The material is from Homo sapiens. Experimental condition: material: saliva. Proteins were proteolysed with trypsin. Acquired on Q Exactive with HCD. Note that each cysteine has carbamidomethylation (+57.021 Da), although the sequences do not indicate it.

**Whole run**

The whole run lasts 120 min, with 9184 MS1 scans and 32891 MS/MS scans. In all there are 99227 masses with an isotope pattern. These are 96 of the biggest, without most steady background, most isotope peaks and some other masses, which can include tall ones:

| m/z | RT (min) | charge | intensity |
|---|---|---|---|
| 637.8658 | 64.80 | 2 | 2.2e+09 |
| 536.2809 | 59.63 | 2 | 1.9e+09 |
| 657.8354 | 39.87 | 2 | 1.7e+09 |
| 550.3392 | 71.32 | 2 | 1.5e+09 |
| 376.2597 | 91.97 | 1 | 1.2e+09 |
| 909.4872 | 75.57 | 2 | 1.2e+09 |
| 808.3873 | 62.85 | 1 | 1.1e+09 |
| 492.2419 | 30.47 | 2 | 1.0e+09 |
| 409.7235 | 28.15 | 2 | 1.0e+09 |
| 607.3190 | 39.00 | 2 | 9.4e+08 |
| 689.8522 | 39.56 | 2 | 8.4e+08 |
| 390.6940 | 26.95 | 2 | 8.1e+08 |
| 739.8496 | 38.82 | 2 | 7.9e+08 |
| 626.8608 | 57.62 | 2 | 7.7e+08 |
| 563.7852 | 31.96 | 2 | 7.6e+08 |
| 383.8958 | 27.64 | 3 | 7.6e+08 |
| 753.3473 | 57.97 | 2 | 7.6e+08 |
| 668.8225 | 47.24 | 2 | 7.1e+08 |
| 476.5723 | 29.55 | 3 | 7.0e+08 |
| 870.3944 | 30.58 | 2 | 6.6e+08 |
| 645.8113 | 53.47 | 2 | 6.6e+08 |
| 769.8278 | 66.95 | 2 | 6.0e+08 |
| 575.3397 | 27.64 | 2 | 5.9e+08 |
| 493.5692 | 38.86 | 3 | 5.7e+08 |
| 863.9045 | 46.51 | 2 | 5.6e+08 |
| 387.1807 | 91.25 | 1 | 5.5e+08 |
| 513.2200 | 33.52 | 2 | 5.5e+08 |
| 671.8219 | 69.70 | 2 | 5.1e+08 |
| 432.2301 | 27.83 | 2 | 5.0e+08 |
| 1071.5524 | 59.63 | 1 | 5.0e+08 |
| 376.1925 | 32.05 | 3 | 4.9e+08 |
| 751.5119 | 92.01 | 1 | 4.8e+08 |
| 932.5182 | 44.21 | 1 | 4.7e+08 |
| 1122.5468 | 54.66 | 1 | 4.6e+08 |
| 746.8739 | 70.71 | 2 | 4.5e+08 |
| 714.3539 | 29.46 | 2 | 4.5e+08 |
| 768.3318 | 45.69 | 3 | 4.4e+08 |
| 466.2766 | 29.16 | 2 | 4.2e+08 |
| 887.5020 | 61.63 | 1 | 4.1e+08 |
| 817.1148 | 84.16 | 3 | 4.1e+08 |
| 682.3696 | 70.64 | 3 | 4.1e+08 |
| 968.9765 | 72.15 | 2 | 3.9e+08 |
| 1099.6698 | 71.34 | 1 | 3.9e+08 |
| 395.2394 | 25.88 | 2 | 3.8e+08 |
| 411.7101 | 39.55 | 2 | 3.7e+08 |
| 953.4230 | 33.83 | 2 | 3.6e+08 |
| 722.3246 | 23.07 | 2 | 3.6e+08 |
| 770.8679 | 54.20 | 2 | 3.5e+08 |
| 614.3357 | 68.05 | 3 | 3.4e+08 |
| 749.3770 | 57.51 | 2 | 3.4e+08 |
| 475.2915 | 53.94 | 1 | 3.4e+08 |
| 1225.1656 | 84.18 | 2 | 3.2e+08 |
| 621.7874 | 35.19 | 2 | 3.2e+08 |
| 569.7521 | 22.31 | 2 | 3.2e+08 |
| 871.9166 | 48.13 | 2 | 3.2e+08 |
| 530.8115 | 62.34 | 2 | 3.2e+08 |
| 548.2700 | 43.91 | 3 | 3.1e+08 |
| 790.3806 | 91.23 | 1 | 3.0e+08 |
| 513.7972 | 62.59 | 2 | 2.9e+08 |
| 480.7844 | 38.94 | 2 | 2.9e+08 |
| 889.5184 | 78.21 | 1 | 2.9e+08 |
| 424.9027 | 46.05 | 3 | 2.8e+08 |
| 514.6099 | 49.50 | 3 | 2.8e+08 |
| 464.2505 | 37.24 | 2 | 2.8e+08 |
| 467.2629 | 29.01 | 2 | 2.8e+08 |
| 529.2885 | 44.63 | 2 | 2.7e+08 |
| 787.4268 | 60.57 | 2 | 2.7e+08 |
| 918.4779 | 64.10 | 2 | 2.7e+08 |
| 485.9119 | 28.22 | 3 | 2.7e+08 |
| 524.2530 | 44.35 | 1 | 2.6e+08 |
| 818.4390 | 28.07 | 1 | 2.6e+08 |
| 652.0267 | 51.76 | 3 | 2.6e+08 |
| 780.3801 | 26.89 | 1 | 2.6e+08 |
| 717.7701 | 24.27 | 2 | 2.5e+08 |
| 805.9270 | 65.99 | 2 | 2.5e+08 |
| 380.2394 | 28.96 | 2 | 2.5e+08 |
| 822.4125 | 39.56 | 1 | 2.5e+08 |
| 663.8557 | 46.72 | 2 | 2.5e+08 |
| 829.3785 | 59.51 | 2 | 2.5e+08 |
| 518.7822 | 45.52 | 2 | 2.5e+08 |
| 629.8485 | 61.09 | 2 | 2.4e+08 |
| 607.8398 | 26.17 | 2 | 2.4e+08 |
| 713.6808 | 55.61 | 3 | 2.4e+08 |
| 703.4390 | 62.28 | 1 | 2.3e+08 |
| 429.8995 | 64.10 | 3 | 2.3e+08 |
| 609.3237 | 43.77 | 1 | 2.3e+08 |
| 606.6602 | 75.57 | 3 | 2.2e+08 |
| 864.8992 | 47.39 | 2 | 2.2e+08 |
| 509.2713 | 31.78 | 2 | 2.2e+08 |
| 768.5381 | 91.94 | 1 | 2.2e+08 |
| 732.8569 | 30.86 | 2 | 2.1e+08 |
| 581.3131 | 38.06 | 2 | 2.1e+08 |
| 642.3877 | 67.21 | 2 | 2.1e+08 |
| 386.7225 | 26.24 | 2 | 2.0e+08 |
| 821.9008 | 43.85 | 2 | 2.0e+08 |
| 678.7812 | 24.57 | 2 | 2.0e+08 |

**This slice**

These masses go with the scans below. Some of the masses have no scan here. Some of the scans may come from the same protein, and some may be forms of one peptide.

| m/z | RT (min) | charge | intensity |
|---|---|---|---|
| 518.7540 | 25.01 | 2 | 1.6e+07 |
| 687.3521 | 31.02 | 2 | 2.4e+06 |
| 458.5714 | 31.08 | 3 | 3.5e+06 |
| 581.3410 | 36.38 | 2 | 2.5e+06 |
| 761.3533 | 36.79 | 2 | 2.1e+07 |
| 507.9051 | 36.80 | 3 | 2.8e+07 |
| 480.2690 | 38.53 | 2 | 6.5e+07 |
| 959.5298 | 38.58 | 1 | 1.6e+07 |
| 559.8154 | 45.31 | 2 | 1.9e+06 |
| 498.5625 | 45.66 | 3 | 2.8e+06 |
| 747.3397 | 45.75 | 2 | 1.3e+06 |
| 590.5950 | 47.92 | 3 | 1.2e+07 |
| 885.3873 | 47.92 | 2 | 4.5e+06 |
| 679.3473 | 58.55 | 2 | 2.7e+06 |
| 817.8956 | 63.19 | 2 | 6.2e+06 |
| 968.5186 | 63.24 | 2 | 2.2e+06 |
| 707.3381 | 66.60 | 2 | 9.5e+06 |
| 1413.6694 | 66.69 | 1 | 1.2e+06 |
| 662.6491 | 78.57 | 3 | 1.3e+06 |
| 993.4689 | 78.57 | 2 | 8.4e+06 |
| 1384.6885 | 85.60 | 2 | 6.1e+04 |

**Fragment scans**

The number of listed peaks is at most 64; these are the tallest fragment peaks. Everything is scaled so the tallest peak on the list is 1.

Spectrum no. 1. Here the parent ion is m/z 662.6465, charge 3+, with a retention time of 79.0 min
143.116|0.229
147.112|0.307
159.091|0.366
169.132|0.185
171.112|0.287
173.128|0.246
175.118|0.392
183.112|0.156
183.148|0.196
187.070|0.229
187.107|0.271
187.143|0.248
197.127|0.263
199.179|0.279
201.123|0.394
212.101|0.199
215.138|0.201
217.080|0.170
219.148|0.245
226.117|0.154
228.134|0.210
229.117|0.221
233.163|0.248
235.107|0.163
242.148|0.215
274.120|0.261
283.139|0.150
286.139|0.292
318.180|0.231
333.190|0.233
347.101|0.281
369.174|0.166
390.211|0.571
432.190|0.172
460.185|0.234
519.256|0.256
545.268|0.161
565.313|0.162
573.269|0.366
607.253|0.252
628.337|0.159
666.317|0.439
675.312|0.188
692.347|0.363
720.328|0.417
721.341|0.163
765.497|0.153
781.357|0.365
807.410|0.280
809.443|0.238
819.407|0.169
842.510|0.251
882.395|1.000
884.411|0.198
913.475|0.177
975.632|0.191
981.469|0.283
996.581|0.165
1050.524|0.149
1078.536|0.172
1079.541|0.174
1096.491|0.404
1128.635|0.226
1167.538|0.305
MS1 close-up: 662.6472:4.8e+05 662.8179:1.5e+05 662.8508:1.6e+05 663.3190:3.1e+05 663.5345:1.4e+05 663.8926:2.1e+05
Proposed sequence: LCEGLFVADVTDFEGWK, probability 0.99
Peak annotations:
147.112	y1+
159.091	W immonium
274.120	b2+
286.139	internal VAD
318.180	internal GLF
333.190	y2+
347.101	internal CEG
390.211	y3+
432.190	a4+
460.185	b4+
519.256	y4+
573.269	b5+
666.317	y5+
692.347	a6+
720.328	b6+
781.357	y6+
819.407	b7+
882.395	y7+
981.469	y8+
1096.491	y9+
1167.538	y10+

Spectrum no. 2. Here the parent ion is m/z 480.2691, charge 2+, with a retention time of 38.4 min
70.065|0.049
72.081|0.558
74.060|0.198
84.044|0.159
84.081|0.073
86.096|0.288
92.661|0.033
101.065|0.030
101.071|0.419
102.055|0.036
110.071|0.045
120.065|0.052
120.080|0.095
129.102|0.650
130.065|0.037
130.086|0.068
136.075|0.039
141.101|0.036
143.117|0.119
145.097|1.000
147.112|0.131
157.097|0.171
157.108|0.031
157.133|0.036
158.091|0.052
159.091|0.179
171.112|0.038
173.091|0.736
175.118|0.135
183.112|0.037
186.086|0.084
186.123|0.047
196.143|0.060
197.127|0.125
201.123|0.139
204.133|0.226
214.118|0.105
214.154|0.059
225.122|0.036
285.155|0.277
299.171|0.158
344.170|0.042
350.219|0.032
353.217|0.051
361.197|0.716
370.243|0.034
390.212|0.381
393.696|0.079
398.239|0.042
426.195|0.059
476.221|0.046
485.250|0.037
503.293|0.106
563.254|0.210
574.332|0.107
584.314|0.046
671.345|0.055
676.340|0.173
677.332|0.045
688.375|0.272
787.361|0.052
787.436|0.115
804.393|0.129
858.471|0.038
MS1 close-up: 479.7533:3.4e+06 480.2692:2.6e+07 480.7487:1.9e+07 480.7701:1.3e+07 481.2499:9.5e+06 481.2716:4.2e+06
Proposed sequence: TAVNALWGK, probability 0.99
Peak annotations:
72.081	V immonium
74.060	a1+
84.081	K-NH3 immonium
86.096	L/I immonium
129.102	y1-H2O+
130.086	y1-NH3+
143.117	internal AV-CO
145.097	a2+
147.112	y1+
158.091	internal NA-CO
159.091	W immonium
171.112	internal AV
173.091	b2+
186.086	internal NA
186.123	y2-H2O+
204.133	y2+
214.118	internal VN
299.171	internal NAL
390.212	y3+
485.250	internal NALW
503.293	y4+
574.332	y5+
671.345	y6-NH3+
688.375	y6+
787.436	y7+
858.471	y8+
Probably mixed in: GVQLSDWR (2+), giving b2+ 157.097, y1+ 175.118, b3+ 285.155, y2+ 361.197, b4+ 398.239, y3+ 476.221, y4+ 563.254, y5+ 676.340, y6+ 804.393

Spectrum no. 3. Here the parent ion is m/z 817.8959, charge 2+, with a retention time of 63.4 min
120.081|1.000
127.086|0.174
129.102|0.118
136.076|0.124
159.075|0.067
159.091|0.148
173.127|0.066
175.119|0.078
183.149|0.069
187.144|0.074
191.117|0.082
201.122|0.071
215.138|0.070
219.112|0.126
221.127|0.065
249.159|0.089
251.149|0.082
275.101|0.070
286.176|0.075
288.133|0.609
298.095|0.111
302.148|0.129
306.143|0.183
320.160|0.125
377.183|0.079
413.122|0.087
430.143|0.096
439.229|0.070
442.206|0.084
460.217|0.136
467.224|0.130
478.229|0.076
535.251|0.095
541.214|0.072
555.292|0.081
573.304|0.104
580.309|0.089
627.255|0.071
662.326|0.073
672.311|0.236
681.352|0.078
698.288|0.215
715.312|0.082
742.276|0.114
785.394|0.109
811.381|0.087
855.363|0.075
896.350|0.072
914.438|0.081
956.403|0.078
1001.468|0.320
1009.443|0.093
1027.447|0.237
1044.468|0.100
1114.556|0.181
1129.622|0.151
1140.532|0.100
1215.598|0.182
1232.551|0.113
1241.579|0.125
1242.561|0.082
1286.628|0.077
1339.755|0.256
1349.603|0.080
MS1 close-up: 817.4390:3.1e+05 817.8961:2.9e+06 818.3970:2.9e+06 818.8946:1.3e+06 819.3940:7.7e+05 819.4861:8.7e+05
Proposed sequence: GTFSQLSELHCDKL, probability 0.99
Peak annotations:
120.081	F immonium
159.075	b2+
288.133	b3-H2O+
306.143	b3+
413.122	internal HCD
467.224	internal SELH
535.251	y4+
541.214	internal HCDK
672.311	y5+
785.394	y6+
914.438	y7+
1001.468	y8+
1114.556	y9+
1242.561	b11-H2O+

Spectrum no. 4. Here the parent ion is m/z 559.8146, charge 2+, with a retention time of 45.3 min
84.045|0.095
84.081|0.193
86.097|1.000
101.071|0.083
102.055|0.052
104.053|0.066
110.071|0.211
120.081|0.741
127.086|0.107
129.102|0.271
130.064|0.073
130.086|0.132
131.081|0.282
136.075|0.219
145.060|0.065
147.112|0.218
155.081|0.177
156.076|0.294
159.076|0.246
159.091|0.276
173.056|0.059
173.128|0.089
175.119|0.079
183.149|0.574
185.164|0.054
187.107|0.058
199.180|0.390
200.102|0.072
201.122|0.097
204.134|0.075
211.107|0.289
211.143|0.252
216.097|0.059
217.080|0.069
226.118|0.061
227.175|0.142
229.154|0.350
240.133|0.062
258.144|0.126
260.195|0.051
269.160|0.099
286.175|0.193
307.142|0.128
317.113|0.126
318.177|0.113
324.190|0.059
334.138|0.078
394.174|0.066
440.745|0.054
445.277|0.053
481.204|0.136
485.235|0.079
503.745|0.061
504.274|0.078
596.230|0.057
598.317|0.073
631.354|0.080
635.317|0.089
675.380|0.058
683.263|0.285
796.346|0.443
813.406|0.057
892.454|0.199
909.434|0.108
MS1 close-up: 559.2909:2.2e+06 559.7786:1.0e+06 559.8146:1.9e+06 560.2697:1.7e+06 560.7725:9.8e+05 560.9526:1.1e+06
Proposed sequence: ILSGIMSVNGK, probability 0.90
Peak annotations:
84.081	K-NH3 immonium
86.097	L/I immonium
104.053	M immonium
129.102	y1-H2O+
130.086	y1-NH3+
147.112	y1+
187.107	y2-NH3+
199.180	a2+
204.134	y2+
227.175	b2+
240.133	internal LSG-H2O
258.144	internal LSG
318.177	y3+
504.274	y5+
635.317	y6+
892.454	y9+

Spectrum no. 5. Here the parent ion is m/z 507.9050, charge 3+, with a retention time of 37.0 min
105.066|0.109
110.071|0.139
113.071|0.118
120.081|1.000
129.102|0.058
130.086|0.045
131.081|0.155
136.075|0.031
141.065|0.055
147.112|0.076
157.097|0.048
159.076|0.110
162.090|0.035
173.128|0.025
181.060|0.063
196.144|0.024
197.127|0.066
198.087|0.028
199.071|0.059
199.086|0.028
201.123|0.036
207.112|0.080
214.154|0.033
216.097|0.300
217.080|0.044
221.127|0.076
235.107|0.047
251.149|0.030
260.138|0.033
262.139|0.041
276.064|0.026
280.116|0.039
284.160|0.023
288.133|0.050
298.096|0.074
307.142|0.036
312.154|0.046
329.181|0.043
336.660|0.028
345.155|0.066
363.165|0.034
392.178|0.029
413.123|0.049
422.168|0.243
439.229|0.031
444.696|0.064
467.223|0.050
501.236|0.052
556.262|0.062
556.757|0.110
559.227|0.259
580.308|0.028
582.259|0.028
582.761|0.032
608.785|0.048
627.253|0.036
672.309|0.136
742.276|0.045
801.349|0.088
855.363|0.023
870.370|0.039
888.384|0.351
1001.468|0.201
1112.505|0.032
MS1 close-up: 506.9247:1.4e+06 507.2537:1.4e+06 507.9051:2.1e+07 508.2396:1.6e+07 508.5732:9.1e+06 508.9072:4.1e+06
Relative to scan 3, this peptide measures about 113.08 Da lighter. Shared peaks include that scan's b2+. Shifted by that mass: that scan's y4+ to 422.168 (y3+ here), y5+ to 559.227 (y4+ here), y6+ to 672.309 (y5+ here), y7+ to 801.349 (y6+ here), y8+ to 888.384 (y7+ here).
Proposed sequence: GTFSQLSELHCDK, probability 0.99
Peak annotations:
110.071	H immonium
120.081	F immonium
129.102	y1-H2O+
130.086	y1-NH3+
131.081	a2+
141.065	b2-H2O+
147.112	y1+
159.076	b2+
173.128	internal LS-CO
198.087	internal SQ-H2O
199.071	internal SE-H2O
201.123	internal LS
207.112	internal FS-CO
216.097	internal SQ
217.080	internal SE
235.107	internal FS
251.149	internal LH
262.139	y2+
276.064	internal CD
280.116	y4++
288.133	b3-H2O+
298.096	internal HC
329.181	internal SQL
336.660	y5++
345.155	internal FSQ-H2O
363.165	internal FSQ
392.178	y6-H2O++
413.123	internal HCD
422.168	y3+
444.696	y7++
467.223	internal SELH
501.236	y8++
556.262	y9-H2O++
556.757	y9-NH3++
559.227	y4+
608.785	y10++
672.309	y5+
801.349	y6+
870.370	y7-H2O+
888.384	y7+
1001.468	y8+
1112.505	y9-NH3+

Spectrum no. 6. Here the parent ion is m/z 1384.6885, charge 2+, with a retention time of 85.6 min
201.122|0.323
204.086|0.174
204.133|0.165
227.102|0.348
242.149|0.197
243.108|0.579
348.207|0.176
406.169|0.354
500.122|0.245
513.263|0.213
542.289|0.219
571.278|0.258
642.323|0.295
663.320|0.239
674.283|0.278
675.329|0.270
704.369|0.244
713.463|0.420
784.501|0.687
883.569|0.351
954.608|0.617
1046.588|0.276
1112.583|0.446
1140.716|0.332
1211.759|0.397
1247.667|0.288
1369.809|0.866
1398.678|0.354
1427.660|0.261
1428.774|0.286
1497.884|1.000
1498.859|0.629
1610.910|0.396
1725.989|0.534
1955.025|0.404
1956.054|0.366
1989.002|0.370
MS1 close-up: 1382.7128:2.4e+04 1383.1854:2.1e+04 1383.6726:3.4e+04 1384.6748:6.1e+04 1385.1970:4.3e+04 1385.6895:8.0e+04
Proposed sequence: NQYCTFNDDIQGTASVAVAGLLAALR, probability 0.90
Peak annotations:
242.149	internal IQ
243.108	b2+
406.169	b3+
713.463	y7+
784.501	y8+
883.569	y9+
954.608	y10+
1140.716	y12+
1211.759	y13+
1369.809	y15+
1497.884	y16+
1725.989	y18+
1955.025	y20+

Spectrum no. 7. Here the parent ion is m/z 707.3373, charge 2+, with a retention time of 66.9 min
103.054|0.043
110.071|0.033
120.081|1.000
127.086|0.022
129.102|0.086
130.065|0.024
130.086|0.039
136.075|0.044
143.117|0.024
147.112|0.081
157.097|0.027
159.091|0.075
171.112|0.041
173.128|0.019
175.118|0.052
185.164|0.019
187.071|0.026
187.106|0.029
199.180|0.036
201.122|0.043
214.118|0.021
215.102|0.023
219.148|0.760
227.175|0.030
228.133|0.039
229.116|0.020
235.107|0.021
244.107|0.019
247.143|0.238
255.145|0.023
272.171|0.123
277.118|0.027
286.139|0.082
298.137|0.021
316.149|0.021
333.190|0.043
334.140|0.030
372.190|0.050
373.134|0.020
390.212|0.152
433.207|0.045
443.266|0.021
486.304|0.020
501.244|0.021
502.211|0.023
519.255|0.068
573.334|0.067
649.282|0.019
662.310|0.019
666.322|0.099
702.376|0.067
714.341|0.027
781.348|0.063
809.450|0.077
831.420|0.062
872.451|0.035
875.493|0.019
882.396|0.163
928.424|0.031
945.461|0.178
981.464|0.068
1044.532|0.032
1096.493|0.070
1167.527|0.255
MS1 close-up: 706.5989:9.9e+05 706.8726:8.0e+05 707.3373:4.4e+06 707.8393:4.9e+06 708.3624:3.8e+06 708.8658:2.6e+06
Relative to scan 1, this peptide measures about 572.26 Da lighter. Shared peaks include scan 1's y3+, y4+, y5+, y6+, y7+, y8+, y9+ and y10+. Moved by the same mass: scan 1's b7+ to 247.143 (b2+ here).
Proposed sequence: FVADVTDFEGWK, probability 0.99
Peak annotations:
120.081	F immonium
129.102	y1-H2O+
130.086	y1-NH3+
143.117	internal VA-CO
147.112	y1+
159.091	W immonium
171.112	internal VA
173.128	internal VT-CO
187.071	internal AD
187.106	internal DV-CO
201.122	internal VT
215.102	internal DV
219.148	a2+
244.107	internal GW
247.143	b2+
277.118	internal FE
286.139	internal VAD
298.137	internal DVT-H2O
316.149	internal DVT
333.190	y2+
334.140	internal FEG
390.212	y3+
433.207	b4+
501.244	y4-H2O+
519.255	y4+
666.322	y5+
781.348	y6+
882.396	y7+
981.464	y8+
1096.493	y9+
1167.527	y10+

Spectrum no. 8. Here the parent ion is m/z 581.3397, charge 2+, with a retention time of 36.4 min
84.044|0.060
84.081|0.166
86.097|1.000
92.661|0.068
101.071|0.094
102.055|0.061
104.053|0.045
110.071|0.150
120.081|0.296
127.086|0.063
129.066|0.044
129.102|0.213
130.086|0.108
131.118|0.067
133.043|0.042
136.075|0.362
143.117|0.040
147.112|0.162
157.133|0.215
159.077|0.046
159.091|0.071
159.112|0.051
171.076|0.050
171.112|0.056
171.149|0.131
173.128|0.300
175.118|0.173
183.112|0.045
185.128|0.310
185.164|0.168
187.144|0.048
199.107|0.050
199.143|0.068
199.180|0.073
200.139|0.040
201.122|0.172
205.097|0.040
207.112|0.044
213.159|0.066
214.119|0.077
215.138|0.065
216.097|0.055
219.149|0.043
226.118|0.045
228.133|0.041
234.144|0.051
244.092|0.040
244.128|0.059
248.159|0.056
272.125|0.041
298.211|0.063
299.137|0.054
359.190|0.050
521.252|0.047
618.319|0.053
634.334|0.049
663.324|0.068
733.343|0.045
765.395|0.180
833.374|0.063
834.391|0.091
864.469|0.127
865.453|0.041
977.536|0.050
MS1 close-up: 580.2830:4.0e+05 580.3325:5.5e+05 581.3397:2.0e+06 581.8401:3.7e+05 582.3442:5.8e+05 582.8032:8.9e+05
Proposed sequence: IAIVSTTVETK, probability 0.99
Peak annotations:
84.044	E-H2O immonium
84.081	K-NH3 immonium
86.097	L/I immonium
102.055	E immonium
129.102	y1-H2O+
130.086	y1-NH3+
147.112	y1+
157.133	a2+
185.128	b2+
248.159	y2+
298.211	b3+
359.190	y3-H2O+
765.395	y7+
864.469	y8+

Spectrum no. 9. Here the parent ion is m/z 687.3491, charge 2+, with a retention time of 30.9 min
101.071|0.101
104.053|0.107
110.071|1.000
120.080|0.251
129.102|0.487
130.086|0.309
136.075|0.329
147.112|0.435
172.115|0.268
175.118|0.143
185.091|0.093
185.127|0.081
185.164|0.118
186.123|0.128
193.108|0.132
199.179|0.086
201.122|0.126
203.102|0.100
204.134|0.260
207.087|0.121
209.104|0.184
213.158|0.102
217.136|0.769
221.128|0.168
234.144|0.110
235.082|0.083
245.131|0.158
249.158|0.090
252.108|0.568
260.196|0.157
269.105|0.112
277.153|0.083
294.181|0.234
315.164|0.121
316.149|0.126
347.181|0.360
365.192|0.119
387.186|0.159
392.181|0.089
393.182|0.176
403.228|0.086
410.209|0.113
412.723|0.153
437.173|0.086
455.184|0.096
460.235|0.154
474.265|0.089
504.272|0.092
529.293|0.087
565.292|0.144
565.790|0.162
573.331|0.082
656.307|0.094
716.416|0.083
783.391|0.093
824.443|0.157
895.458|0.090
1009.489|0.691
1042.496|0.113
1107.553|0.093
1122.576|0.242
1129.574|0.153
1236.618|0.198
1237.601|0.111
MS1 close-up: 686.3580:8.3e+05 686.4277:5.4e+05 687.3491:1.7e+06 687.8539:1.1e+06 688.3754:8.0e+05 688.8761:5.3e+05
Proposed sequence: MISFAHNVAAQGK, probability 0.90
Peak annotations:
101.071	Q immonium
104.053	M immonium
110.071	H immonium
120.080	F immonium
129.102	y1-H2O+
130.086	y1-NH3+
147.112	y1+
186.123	y2-H2O+
204.134	y2+
217.136	a2+
245.131	b2+
315.164	y3-NH3+
392.181	b7-H2O++
403.228	y4+
412.723	y8++
474.265	y5+
565.292	y11++
565.790	y11++ M+1
573.331	y6+
824.443	y8+
895.458	y9+
1042.496	b10+
1129.574	y11+

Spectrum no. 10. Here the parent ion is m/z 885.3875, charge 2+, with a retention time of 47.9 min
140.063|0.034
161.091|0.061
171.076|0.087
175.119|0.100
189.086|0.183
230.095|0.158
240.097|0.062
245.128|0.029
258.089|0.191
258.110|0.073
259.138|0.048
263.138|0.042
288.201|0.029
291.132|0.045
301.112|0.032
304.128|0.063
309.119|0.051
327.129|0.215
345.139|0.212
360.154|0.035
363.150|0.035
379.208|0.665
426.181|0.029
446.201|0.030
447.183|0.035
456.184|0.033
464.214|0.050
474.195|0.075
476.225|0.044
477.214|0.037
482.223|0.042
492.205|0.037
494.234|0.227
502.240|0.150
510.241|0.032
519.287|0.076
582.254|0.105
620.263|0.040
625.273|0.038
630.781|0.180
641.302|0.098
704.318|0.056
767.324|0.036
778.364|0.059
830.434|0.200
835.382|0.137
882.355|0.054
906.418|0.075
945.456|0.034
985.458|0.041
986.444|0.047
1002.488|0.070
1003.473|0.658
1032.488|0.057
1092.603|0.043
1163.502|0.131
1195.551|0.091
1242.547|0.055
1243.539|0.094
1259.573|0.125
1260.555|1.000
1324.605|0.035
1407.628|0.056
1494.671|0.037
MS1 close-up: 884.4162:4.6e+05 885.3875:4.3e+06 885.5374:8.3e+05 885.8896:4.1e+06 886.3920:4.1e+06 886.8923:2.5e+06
Proposed sequence: STSSFPCPAGHFN(deam)GFR, probability 0.99
Peak annotations:
161.091	a2+
171.076	b2-H2O+
175.119	y1+
189.086	b2+
230.095	internal PC-CO
245.128	internal FP
258.089	internal PC
258.110	b3-H2O+
345.139	b4-H2O+
363.150	b4+
379.208	y3+
426.181	internal PCPA
476.225	y4-H2O+
492.205	b5-H2O+
494.234	y4+
502.240	y9++
510.241	internal PAGHF
582.254	y10++
620.263	internal PCPAGH
625.273	internal PAGHFN(deam)
630.781	y11++
641.302	y5+
704.318	y12++
778.364	y6+
835.382	y7+
906.418	y8+
986.444	y9-NH3+
1003.473	y9+
1163.502	y10+
1243.539	y11-NH3+
1260.555	y11+
1407.628	y12+

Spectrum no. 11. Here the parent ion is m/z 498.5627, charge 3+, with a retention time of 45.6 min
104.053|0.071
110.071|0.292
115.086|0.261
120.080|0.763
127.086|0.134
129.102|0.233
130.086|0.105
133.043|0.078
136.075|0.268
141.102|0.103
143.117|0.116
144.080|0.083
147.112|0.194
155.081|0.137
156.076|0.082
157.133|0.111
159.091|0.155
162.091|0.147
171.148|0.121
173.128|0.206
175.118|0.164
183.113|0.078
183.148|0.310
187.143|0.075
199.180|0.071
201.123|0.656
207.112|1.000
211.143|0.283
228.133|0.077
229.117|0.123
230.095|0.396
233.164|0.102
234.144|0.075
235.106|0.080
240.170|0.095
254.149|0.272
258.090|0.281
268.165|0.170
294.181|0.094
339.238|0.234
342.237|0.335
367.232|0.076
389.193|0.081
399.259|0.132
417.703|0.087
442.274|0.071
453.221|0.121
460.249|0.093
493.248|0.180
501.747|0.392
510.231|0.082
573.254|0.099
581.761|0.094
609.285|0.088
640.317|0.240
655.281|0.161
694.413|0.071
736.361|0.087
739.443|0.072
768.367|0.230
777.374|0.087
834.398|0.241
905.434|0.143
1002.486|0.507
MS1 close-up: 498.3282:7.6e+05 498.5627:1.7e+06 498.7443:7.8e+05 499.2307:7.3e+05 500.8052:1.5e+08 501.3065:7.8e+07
Proposed sequence: SFPCPAGHFNGFR, probability 0.99
Peak annotations:
110.071	H immonium
120.080	F immonium
133.043	C(cam) immonium
175.118	y1+
207.112	a2+
235.106	b2+
389.193	y6++
417.703	y7++
453.221	y8++
493.248	y4+
501.747	y9++
573.254	y10-NH3++
581.761	y10++
640.317	y5+
777.374	y6+
834.398	y7+
905.434	y8+
1002.486	y9+

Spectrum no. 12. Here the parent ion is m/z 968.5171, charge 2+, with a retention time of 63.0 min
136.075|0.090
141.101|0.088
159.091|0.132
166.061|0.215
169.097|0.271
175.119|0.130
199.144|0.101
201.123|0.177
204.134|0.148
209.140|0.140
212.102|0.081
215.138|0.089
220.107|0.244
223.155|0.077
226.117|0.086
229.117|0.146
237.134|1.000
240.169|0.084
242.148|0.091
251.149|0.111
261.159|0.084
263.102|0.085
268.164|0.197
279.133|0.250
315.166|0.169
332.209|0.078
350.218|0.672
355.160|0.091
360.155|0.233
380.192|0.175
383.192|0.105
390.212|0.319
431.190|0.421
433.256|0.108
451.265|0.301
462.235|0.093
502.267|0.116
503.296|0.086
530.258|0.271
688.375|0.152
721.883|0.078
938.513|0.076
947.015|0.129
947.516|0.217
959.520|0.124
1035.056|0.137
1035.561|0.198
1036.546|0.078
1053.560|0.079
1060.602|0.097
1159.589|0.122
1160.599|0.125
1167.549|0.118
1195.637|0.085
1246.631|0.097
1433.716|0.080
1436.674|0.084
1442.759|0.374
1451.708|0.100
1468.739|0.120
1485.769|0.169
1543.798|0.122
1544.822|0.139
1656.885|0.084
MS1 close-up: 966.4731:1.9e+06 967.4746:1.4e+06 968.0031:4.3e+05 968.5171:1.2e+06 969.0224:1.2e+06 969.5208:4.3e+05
Against scan 2, this peptide measures about 976.50 Da heavier. Shared peaks include scan 2's y2+, y3+, y4+ and y6+.
Proposed sequence: VHLTPEEK(carb)TAVNALWGK, probability 0.90
Peak annotations:
159.091	W immonium
204.134	y2+
209.140	a2+
237.134	b2+
332.209	b3-H2O+
350.218	b3+
390.212	y3+
433.256	b4-H2O+
451.265	b4+
503.296	y4+
688.375	y6+
959.520	y9+
1468.739	y13-NH3+
1485.769	y13+

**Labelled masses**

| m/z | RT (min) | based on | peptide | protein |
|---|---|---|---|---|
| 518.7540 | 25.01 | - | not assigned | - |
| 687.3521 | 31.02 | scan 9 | MISFAHNVAAQGK | GDI2 |
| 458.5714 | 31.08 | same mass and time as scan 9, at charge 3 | MISFAHNVAAQGK | GDI2 |
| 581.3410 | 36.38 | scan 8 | IAIVSTTVETK | GDI2 |
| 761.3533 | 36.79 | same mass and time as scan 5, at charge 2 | GTFSQLSELHCDK | HBD (or a close relative) |
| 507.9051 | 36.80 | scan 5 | GTFSQLSELHCDK | HBD (or a close relative) |
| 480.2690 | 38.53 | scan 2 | TAVNALWGK | HBD (or a close relative) |
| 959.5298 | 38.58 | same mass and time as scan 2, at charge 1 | TAVNALWGK | HBD (or a close relative) |
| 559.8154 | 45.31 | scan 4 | ILSGIMSVNGK | GDI2 (or a close relative) |
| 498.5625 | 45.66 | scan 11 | SFPCPAGHFNGFR | LGALS3BP |
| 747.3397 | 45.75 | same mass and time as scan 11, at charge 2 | SFPCPAGHFNGFR | LGALS3BP |
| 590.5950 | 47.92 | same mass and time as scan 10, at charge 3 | STSSFPCPAGHFN(deam)GFR | LGALS3BP |
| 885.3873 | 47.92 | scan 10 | STSSFPCPAGHFN(deam)GFR | LGALS3BP |
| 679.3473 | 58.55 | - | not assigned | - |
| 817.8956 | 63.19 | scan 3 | GTFSQLSELHCDKL | HBD (or a close relative) |
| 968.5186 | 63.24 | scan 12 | VHLTPEEK(carb)TAVNALWGK | HBD (or a close relative) |
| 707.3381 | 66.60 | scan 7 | FVADVTDFEGWK | LGALS3BP |
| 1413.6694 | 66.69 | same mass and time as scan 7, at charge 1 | FVADVTDFEGWK | LGALS3BP |
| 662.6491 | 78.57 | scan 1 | LCEGLFVADVTDFEGWK | LGALS3BP |
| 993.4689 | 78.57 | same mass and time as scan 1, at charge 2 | LCEGLFVADVTDFEGWK | LGALS3BP |
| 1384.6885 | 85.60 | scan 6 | NQYCTFNDDIQGTASVAVAGLLAALR | ME1 |

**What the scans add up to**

- Scans 1, 7, 10 and 11: 4 peptides of Galectin-3-binding protein (LGALS3BP, Q08380). These scans cover residues 525-541 and 555-570 of its 585 residues.
- Scans 2, 3, 5 and 12: 4 peptides of Hemoglobin subunit delta (HBD, P02042). These scans cover residues 2-18 and 84-97 of its 147 residues.
- Scans 4, 8 and 9: 3 peptides of Rab GDP dissociation inhibitor beta (GDI2, P50395). These scans cover residues 18-28, 336-348 and 350-360 of its 445 residues. 1 of the peptides could also come from a close relative.